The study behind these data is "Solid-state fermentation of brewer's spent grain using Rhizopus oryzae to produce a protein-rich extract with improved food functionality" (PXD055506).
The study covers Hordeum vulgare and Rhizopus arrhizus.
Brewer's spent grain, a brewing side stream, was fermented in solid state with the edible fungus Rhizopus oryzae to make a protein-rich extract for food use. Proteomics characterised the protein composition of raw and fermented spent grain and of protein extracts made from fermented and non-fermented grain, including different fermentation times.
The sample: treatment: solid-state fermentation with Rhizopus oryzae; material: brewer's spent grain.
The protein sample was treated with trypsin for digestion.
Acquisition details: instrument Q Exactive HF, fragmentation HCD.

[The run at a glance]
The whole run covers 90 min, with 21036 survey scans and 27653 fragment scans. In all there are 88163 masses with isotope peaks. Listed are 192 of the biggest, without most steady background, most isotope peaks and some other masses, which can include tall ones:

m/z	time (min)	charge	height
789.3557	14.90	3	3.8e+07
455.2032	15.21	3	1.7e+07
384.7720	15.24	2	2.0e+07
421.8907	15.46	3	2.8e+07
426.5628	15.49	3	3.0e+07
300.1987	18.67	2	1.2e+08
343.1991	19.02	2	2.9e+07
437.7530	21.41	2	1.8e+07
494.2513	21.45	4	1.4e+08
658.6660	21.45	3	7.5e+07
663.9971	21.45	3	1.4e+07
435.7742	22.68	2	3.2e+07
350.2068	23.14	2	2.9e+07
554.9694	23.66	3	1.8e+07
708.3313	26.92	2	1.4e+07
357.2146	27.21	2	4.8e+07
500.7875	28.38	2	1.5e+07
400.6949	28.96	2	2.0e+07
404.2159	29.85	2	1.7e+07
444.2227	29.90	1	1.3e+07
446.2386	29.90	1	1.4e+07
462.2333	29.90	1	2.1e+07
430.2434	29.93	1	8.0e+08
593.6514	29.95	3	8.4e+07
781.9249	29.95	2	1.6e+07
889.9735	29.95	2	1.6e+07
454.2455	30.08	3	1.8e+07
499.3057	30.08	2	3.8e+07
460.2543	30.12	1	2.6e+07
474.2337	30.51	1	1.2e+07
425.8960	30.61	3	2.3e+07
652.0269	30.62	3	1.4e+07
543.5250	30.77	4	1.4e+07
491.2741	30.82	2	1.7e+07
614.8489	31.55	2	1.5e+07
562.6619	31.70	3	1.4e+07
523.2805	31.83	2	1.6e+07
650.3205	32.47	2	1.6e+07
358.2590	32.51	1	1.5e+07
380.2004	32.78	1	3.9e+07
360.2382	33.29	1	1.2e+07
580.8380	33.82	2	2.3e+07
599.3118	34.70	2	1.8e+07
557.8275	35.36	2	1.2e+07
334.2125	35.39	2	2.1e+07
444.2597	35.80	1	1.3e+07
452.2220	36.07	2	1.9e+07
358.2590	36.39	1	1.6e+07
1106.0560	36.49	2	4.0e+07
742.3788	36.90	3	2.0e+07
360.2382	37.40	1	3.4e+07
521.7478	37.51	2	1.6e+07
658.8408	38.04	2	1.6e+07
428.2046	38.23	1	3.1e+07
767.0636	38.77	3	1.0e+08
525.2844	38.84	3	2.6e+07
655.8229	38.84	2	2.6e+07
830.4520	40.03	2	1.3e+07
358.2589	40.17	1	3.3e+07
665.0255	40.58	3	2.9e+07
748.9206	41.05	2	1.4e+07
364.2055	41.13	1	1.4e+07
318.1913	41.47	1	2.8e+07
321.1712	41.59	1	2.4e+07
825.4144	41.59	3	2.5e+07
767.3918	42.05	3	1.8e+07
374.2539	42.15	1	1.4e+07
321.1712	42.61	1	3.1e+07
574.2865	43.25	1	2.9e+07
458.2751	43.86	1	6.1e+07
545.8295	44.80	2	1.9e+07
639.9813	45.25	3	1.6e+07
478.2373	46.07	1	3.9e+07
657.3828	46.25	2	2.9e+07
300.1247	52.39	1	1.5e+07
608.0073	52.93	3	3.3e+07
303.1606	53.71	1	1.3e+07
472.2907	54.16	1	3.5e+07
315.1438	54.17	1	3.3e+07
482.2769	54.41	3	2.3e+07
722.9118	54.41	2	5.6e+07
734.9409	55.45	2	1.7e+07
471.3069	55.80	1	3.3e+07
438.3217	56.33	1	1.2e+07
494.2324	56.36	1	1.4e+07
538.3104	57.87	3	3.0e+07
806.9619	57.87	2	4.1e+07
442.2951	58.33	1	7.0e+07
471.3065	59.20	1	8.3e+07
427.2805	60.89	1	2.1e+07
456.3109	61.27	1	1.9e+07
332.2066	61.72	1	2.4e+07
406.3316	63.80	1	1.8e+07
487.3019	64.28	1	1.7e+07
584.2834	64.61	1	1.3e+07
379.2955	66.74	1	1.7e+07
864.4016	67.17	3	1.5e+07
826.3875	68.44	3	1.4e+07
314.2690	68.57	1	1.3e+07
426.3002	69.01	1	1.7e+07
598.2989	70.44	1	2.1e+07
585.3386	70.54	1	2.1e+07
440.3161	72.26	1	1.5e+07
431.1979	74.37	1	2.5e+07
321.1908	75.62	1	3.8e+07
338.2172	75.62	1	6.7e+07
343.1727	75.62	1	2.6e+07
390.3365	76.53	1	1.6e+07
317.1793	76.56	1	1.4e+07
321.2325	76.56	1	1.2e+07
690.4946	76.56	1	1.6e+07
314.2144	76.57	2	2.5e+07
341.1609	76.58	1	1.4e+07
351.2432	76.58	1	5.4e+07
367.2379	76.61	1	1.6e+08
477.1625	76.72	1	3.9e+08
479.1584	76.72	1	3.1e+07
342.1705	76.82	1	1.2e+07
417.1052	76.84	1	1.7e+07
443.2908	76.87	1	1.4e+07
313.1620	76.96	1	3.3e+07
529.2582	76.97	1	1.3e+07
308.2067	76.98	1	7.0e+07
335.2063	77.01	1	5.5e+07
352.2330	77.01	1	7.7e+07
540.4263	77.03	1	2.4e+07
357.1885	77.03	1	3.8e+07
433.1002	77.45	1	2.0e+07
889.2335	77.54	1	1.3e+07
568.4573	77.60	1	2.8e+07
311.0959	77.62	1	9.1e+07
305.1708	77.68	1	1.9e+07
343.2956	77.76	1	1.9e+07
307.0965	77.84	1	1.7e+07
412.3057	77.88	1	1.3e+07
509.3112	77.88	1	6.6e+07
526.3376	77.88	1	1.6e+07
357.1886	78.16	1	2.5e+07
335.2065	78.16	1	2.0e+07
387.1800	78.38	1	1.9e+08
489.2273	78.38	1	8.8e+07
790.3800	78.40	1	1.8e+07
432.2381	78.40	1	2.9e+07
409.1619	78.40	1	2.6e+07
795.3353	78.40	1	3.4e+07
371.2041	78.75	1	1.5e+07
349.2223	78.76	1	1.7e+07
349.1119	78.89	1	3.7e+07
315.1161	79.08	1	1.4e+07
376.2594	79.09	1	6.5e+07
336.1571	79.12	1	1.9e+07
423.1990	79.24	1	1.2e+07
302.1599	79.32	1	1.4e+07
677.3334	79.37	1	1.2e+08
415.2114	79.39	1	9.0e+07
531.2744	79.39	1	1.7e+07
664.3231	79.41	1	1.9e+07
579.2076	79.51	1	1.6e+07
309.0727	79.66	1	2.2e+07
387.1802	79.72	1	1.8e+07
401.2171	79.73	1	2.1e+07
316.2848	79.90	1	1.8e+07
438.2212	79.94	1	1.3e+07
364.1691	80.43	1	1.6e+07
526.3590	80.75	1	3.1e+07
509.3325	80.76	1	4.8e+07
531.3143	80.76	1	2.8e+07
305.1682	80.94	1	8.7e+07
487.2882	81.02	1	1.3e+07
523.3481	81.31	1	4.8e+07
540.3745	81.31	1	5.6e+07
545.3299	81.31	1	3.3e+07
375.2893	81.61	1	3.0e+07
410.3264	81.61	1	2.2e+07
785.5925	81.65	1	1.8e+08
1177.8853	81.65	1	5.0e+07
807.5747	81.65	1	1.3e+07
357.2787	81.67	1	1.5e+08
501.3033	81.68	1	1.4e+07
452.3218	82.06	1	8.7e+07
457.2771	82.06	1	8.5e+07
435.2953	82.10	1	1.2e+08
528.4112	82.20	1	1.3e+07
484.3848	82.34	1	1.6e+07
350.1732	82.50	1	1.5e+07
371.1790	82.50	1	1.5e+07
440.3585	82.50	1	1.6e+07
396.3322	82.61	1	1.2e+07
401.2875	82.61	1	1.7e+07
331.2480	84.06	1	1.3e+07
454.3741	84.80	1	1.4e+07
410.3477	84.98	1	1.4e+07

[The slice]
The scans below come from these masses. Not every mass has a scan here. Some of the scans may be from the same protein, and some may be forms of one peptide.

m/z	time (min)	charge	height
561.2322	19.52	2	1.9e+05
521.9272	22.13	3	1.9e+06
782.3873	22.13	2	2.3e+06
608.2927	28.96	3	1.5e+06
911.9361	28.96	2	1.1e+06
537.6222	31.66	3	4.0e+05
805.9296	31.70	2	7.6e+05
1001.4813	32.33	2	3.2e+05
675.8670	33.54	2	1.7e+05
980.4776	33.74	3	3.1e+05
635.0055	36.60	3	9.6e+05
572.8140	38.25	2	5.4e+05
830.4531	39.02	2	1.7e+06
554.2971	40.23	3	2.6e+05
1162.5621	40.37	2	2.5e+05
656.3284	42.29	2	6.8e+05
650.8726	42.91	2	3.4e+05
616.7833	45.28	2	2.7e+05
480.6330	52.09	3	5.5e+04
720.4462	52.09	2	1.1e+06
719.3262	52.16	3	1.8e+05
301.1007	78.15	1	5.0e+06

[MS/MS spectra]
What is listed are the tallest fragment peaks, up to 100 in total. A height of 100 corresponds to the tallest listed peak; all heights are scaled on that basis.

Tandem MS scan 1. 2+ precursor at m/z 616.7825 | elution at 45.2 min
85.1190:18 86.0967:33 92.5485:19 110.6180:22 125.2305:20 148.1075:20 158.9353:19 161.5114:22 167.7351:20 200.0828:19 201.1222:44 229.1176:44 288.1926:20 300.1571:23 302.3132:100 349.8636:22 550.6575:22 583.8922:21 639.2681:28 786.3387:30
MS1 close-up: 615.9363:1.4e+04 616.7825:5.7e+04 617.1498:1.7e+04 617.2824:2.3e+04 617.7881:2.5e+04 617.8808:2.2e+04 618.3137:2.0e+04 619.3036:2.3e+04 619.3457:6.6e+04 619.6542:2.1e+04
Interpreted peaks:
| m/z | ion |
|---|---|
| 639.27 | y_5 |
| 786.34 | y_6 +F |
| 229.12 | b_2 +DL |
| 300.16 | b_3 +A |
| 201.12 | a_2 |
| 86.10 | imm. L/I |
Candidate: DLAFFYGEDR, 0.80
Source protein: heme oxygenase (biliverdin-producing) (G6F51_008883, A0A9P7C879), if the peptide is right

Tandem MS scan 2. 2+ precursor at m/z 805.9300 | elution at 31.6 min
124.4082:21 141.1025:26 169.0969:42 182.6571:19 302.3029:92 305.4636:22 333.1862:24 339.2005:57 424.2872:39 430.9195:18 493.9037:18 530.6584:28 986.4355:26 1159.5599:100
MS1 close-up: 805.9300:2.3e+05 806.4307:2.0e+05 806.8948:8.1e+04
Interpreted peaks:
| m/z | ion |
|---|---|
| 333.19 | y_3 +GTR |
| 1159.56 | y_12 |
| 169.10 | b_2 +PA |
| 339.20 | b_4 +LG |
| 141.10 | a_2 |
Candidate: PALGLPANVSATADGTR, 0.90
Source protein: a variant or close relative of Small ribosomal subunit protein uS7 domain-containing protein (G6F51_006464, A0A9P6YAX7)

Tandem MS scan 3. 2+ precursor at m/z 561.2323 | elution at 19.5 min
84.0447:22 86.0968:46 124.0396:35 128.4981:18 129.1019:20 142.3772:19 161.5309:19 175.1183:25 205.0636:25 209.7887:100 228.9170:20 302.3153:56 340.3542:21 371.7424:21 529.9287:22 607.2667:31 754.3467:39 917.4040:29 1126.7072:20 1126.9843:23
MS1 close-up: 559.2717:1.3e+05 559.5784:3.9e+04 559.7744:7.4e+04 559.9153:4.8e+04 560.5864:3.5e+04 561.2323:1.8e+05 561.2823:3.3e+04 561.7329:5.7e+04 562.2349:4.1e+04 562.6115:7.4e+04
Interpreted peaks:
| m/z | ion |
|---|---|
| 175.12 | y_1 +R |
| 607.27 | y_5 |
| 917.40 | y_7 +YF |
| 205.06 | b_2 +GM(ox) |
| 84.04 | imm. E-H2O |
Candidate: GM(ox)YFSTEDR, 0.90
Source protein: Malic enzyme (G6F51_002436, A0A9P7CFG2)

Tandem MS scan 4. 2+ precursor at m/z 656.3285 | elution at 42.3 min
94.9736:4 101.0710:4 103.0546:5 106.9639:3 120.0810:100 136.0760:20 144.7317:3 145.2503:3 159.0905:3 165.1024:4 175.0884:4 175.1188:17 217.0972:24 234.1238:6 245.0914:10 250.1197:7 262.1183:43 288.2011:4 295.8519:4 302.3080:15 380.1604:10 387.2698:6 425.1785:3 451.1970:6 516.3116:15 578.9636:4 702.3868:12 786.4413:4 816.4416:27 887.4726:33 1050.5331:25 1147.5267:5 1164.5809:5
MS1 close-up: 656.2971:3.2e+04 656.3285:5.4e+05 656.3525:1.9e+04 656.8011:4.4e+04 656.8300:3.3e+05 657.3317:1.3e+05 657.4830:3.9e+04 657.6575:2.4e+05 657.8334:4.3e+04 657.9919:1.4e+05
Interpreted peaks:
| m/z | ion |
|---|---|
| 175.12 | y_1 +R |
| 288.20 | y_2 +L |
| 387.27 | y_3 +V |
| 516.31 | y_4 +E |
| 702.39 | y_5 +W |
| 816.44 | y_6 +N |
| 887.47 | y_7 +A |
| 1050.53 | y_8 +Y |
| 1164.58 | y_9 +N |
| 262.12 | b_2 +FN |
| 425.18 | b_3 +Y |
| 245.09 | b_2-NH3 |
| 234.12 | a_2 |
| 120.08 | imm. F |
| 136.08 | imm. Y |
| 159.09 | imm. W |
Candidate: FNYANWEVLR, 0.99
Source protein: 1,4-alpha-glucan branching enzyme (A0A8I7BFU9, Hordeum vulgare)

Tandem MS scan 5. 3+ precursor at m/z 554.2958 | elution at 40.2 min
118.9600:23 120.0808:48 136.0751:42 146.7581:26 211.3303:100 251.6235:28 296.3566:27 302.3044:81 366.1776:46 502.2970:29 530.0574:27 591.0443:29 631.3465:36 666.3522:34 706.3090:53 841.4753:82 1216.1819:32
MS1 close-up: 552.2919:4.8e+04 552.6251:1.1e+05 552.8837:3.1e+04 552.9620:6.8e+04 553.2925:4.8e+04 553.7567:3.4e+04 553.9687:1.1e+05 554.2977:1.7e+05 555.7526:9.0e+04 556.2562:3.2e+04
Interpreted peaks:
| m/z | ion |
|---|---|
| 502.30 | y_4 |
| 631.35 | y_5 +E |
| 841.48 | y_7 +PL |
| 366.18 | b_3 +HDL |
| 706.31 | b_6 +PDQ |
Candidate: HDLPDQLPLEDVIR picked at isotope +1, 0.90
Source protein: Malic enzyme (G6F51_002436, A0A9P7CFG2)

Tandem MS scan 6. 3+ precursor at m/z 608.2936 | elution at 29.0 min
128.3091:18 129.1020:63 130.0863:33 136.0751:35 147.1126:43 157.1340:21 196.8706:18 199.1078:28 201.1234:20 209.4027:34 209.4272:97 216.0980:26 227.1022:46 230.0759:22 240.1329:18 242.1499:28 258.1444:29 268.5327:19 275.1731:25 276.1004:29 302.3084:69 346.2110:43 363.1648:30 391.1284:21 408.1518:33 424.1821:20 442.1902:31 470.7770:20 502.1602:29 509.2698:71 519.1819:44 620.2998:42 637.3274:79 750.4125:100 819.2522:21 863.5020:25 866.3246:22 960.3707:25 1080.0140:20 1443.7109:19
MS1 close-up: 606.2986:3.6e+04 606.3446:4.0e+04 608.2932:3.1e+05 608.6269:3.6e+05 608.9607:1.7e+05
Interpreted peaks:
| m/z | ion |
|---|---|
| 147.11 | y_1 +K |
| 275.17 | y_2 +Q |
| 346.21 | y_3 +A |
| 509.27 | y_4 +Y |
| 637.33 | y_5 +Q |
| 750.41 | y_6 +I |
| 863.50 | y_7 +I |
| 391.13 | b_4 |
| 519.18 | b_5 +Q |
| 960.37 | b_9 |
| 129.10 | y_1-H2O |
| 130.09 | y_1-NH3 |
| 258.14 | y_2-NH3 |
| 620.30 | y_5-NH3 |
| 502.16 | b_5-NH3 |
| 216.10 | a_3 |
| 199.11 | int PE-CO |
| 227.10 | int PE |
| 242.15 | int QI |
| 276.10 | int M(ox)Q |
| 363.16 | int QYA |
| 442.19 | int QPES |
| 136.08 | imm. Y |
Candidate: GGEM(ox)QPESQIIQYAQK, 0.99
Source protein: Ricin B lectin domain-containing protein (G6F51_003985, A0A9P6YGF3)

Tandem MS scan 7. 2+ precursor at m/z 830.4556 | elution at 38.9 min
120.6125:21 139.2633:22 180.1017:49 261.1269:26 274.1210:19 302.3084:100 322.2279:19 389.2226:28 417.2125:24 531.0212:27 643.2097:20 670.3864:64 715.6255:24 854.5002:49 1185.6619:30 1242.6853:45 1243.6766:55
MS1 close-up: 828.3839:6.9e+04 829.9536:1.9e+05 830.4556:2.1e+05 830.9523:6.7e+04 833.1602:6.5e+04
Interpreted peaks:
| m/z | ion |
|---|---|
| 670.39 | y_6 |
| 854.50 | y_8 +AI |
| 1185.66 | y_11 +PAY |
| 1242.69 | y_12 +G |
| 261.13 | b_2 +IM(ox) |
| 417.21 | b_4 +GV |
| 389.22 | a_4 |
Candidate: IM(ox)GVGPAYAIPVAVER picked at isotope +1, 0.90
Source protein: acetyl-CoA C-acyltransferase (G6F51_008709, A0A9P6Y5V7)

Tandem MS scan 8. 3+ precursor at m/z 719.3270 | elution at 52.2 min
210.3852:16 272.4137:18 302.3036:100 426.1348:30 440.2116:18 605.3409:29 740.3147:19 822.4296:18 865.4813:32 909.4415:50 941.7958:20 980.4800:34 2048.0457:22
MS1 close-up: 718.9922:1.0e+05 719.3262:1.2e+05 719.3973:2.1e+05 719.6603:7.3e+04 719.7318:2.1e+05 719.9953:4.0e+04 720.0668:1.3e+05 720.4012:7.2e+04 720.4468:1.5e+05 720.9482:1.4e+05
Interpreted peaks:
| m/z | ion |
|---|---|
| 822.43 | y_6 |
| 909.44 | y_7 +S |
| 980.48 | y_8 +A |
| 426.13 | b_3 +YDM(ox) |
| 440.21 | int PLND |
Candidate: YDM(ox)YPLNDFASGQYWIR picked at isotope +1, 0.85
Source protein: Uncharacterized protein (G6F51_001294, A0A9P6YMD9)

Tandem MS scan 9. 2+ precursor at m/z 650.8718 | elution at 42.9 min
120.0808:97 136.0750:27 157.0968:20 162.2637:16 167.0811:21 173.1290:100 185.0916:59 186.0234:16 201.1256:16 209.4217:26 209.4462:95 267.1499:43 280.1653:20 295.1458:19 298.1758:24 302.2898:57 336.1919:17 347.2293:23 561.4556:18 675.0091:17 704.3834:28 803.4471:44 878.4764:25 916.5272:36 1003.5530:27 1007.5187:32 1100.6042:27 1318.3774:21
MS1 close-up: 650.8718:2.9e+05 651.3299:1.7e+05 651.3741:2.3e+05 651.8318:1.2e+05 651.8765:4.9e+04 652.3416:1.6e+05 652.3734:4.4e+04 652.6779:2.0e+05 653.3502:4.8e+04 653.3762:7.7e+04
Interpreted peaks:
| m/z | ion |
|---|---|
| 347.23 | y_3 +SLK |
| 704.38 | y_6 +ELD |
| 803.45 | y_7 +V |
| 916.53 | y_8 +I |
| 1003.55 | y_9 +S |
| 1100.60 | y_10 +P |
| 201.13 | b_2 +SI |
| 298.18 | b_3 +P |
| 280.17 | b_3-H2O |
| 173.13 | a_2 |
Candidate: SIPSIVELDSLK, 0.99
Source protein: UTP--glucose-1-phosphate uridylyltransferase (Q43772, Hordeum vulgare)

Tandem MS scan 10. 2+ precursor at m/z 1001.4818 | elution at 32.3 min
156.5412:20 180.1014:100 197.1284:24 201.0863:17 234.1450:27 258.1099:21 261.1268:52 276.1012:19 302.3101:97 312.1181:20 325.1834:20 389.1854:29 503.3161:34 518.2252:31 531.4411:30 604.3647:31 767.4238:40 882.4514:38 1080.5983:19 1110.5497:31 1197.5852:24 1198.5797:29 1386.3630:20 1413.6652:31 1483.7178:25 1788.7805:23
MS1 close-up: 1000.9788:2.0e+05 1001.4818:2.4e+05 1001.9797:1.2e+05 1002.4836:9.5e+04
Interpreted peaks:
| m/z | ion |
|---|---|
| 234.15 | y_2 +SK |
| 503.32 | y_5 +GLV |
| 604.36 | y_6 +T |
| 767.42 | y_7 +Y |
| 882.45 | y_8 +D |
| 1110.55 | y_10 +DI |
| 1197.59 | y_11 +S |
| 1483.72 | y_14 +ASQ |
| 261.13 | b_2 +LM(ox) |
| 389.19 | b_3 +Q |
| 518.23 | b_4 +E |
| 197.13 | b_2-CH4SO |
| 325.18 | b_3-CH4SO |
| 201.09 | int EA |
| 276.10 | int M(ox)Q |
| 1198.58 | y_11 isotope |
Candidate: LM(ox)QEASQSDIDYTGLVSK picked at isotope +1, 0.99
Source protein: Geranylgeranyl pyrophosphate synthase (G6F51_005322, A0A9P7CC95)

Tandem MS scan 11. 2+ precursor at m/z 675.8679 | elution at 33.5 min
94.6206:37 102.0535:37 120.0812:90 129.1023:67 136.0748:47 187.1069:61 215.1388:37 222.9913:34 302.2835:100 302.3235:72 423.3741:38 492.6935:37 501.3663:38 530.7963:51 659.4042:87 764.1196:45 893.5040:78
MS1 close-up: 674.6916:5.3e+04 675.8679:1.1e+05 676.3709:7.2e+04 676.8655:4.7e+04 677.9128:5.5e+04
Interpreted peaks:
| m/z | ion |
|---|---|
| 659.40 | y_7 |
| 893.50 | y_9 +SF |
| 187.11 | b_2 +VS |
| 129.10 | y_1-H2O |
| 120.08 | imm. F |
Candidate: VSGDVSFGSGVVLK, 0.60
Source protein: UTP--glucose-1-phosphate uridylyltransferase (Q43772, Hordeum vulgare), if the peptide is right

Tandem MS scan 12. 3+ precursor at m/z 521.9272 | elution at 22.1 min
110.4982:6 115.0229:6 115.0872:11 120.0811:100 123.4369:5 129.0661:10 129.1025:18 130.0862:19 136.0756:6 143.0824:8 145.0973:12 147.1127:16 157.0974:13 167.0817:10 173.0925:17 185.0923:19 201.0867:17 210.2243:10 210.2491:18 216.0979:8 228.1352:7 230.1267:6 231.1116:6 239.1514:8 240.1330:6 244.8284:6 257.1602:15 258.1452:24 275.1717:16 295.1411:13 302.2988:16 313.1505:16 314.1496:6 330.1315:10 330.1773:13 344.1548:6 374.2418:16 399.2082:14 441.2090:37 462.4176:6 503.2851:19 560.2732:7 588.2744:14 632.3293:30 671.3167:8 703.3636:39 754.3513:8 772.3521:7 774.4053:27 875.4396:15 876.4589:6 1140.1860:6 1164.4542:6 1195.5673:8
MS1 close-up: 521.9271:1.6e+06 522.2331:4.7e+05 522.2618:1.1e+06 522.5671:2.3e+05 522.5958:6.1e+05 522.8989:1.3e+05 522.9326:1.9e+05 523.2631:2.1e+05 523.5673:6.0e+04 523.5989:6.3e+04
Interpreted peaks:
| m/z | ion |
|---|---|
| 147.11 | y_1 +K |
| 275.17 | y_2 +Q |
| 374.24 | y_3 +V |
| 503.29 | y_4 +E |
| 632.33 | y_5 +E |
| 703.36 | y_6 +A |
| 774.41 | y_7 +A |
| 875.44 | y_8 +T |
| 185.09 | b_2 +PS |
| 313.15 | b_3 +Q |
| 441.21 | b_4 +Q |
| 588.27 | b_5 +F |
| 129.10 | y_1-H2O |
| 130.09 | y_1-NH3 |
| 257.16 | y_2-H2O |
| 258.15 | y_2-NH3 |
| 167.08 | b_2-H2O |
| 295.14 | b_3-H2O |
| 671.32 | b_6-H2O |
| 772.35 | b_7-H2O |
| 157.10 | a_2 |
| 115.09 | int AA-CO |
| 143.08 | int AA |
| 145.10 | int TA-CO |
| 173.09 | int TA |
| 201.09 | int AE |
| 216.10 | int SQ |
| 228.14 | int VQ |
| 330.13 | int AEE |
| 344.15 | int SQQ |
| 120.08 | imm. F |
Candidate: PSQQFTTAAEEVQK, 0.99
Source protein: ACB domain-containing protein (G6F64_000648, A0A9P6XK60)

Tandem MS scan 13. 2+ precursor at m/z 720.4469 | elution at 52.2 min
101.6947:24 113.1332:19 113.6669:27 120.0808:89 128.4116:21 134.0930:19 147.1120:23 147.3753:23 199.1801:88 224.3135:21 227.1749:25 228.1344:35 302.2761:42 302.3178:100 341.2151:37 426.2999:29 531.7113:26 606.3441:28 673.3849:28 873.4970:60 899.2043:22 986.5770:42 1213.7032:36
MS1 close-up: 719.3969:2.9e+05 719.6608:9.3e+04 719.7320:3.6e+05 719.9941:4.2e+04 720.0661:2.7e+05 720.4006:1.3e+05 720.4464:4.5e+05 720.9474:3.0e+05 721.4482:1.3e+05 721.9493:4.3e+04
Interpreted peaks:
| m/z | ion |
|---|---|
| 147.11 | y_1 +K |
| 673.38 | y_6 |
| 873.50 | y_8 +SI |
| 986.58 | y_9 +I |
| 1213.70 | y_12 +GGI |
| 227.17 | b_2 +IL |
| 341.22 | b_4 +GG |
| 199.18 | a_2 |
| 228.13 | int LGG |
Candidate: ILGGIISIGDLQIK, 0.90
Source protein: Uncharacterized protein (G6F51_008389, A0A9P7C8W2)

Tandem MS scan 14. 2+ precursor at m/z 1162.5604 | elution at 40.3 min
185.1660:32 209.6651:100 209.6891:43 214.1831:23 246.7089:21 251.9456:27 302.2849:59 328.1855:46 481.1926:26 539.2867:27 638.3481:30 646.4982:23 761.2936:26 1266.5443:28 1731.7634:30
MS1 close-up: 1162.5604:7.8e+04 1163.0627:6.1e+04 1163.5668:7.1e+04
Interpreted peaks:
| m/z | ion |
|---|---|
| 539.29 | y_4 |
| 638.35 | y_5 +V |
| 328.19 | b_3 +VLD |
| 185.17 | a_2 |
Candidate: VLDVEDGSTEDDANIIVYTQK, 0.60
Source protein: Ricin B lectin domain-containing protein (G6F51_003985, A0A9P6YGF3), if the peptide is right

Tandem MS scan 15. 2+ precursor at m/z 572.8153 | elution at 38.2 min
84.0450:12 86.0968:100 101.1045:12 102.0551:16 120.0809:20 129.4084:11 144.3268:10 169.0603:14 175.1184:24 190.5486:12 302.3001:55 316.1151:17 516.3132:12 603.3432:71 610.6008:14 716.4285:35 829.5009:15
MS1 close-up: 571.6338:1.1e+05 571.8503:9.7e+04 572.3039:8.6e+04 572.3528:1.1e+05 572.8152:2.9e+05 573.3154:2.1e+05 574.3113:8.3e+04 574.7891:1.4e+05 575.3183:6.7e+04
Interpreted peaks:
| m/z | ion |
|---|---|
| 175.12 | y_1 +R |
| 516.31 | y_4 +EIV |
| 603.34 | y_5 +S |
| 716.43 | y_6 +L |
| 316.12 | b_3 +EGE |
| 169.06 | b_2-H2O |
| 102.06 | a_1 |
| 84.05 | imm. E-H2O |
| 86.10 | imm. L/I |
Candidate: EGELLSEIVR, 0.99
Source protein: Malic enzyme (G6F51_002436, A0A9P7CFG2)

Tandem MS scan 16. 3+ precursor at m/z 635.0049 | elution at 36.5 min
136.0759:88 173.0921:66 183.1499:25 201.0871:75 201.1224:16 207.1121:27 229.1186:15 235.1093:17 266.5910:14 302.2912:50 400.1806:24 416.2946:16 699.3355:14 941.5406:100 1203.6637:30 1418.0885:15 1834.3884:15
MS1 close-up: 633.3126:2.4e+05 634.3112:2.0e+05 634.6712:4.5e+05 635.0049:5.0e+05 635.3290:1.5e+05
Interpreted peaks:
| m/z | ion |
|---|---|
| 416.29 | y_3 +LRK |
| 941.54 | y_8 |
| 1203.66 | y_10 +YV |
| 201.09 | b_2 +AE |
| 699.34 | b_7 |
| 173.09 | a_2 |
| 201.12 | int EV-CO |
| 229.12 | int EV |
| 400.18 | int VDAN |
| 136.08 | imm. Y |
Candidate: AEVDANVYVPLEADLRK picked at isotope +1, 0.85
Source protein: Uncharacterized protein (G6F51_008389, A0A9P7C8W2)

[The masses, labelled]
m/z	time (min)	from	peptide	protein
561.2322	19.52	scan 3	GM(ox)YFSTEDR	Malic enzyme (A0A9P7CFG2)
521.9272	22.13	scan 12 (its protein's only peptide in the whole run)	PSQQFTTAAEEVQK	ACB domain-containing protein (A0A9P6XK60) (rests on one peptide)
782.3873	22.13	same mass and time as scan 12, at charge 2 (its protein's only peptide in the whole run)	PSQQFTTAAEEVQK	ACB domain-containing protein (A0A9P6XK60) (rests on one peptide)
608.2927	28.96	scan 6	GGEM(ox)QPESQIIQYAQK	Ricin B lectin domain-containing protein (A0A9P6YGF3)
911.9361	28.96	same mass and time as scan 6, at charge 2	GGEM(ox)QPESQIIQYAQK	Ricin B lectin domain-containing protein (A0A9P6YGF3)
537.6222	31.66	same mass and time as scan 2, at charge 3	PALGLPANVSATADGTR	a variant or close relative of Small ribosomal subunit protein uS7 domain-containing protein (A0A9P6YAX7)
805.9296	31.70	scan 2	PALGLPANVSATADGTR	a variant or close relative of Small ribosomal subunit protein uS7 domain-containing protein (A0A9P6YAX7)
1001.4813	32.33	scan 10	LM(ox)QEASQSDIDYTGLVSK picked at isotope +1	Geranylgeranyl pyrophosphate synthase (A0A9P7CC95)
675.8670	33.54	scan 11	VSGDVSFGSGVVLK (uncertain)	UTP--glucose-1-phosphate uridylyltransferase (Q43772), if the peptide is right
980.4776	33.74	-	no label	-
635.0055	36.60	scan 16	AEVDANVYVPLEADLRK picked at isotope +1	Uncharacterized protein (A0A9P7C8W2)
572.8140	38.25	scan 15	EGELLSEIVR	Malic enzyme (A0A9P7CFG2)
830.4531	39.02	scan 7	IM(ox)GVGPAYAIPVAVER picked at isotope +1	acetyl-CoA C-acyltransferase (A0A9P6Y5V7)
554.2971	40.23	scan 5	HDLPDQLPLEDVIR picked at isotope +1	Malic enzyme (A0A9P7CFG2)
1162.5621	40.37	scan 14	VLDVEDGSTEDDANIIVYTQK (uncertain)	Ricin B lectin domain-containing protein (A0A9P6YGF3), if the peptide is right
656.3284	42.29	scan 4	FNYANWEVLR	1,4-alpha-glucan branching enzyme (A0A8I7BFU9)
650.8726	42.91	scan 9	SIPSIVELDSLK	UTP--glucose-1-phosphate uridylyltransferase (Q43772)
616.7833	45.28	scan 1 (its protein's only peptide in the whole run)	DLAFFYGEDR (uncertain)	heme oxygenase (biliverdin-producing) (A0A9P7C879), if the peptide is right (rests on one peptide)
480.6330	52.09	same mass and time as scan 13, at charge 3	ILGGIISIGDLQIK	Uncharacterized protein (A0A9P7C8W2)
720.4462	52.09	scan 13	ILGGIISIGDLQIK	Uncharacterized protein (A0A9P7C8W2)
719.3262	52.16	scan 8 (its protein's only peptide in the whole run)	YDM(ox)YPLNDFASGQYWIR picked at isotope +1	Uncharacterized protein (A0A9P6YMD9) (rests on one peptide)
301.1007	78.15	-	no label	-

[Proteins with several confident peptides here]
- Scans 3, 5 and 15: 3 peptides of Malic enzyme (G6F51_002436, A0A9P7CFG2). These scans cover residues 155-163, 414-427 and 591-600 of its 617 residues.
- Scans 13 and 16: 2 peptides of Uncharacterized protein (G6F51_008389, A0A9P7C8W2). These scans cover residues 91-104 and 124-140 of its 242 residues.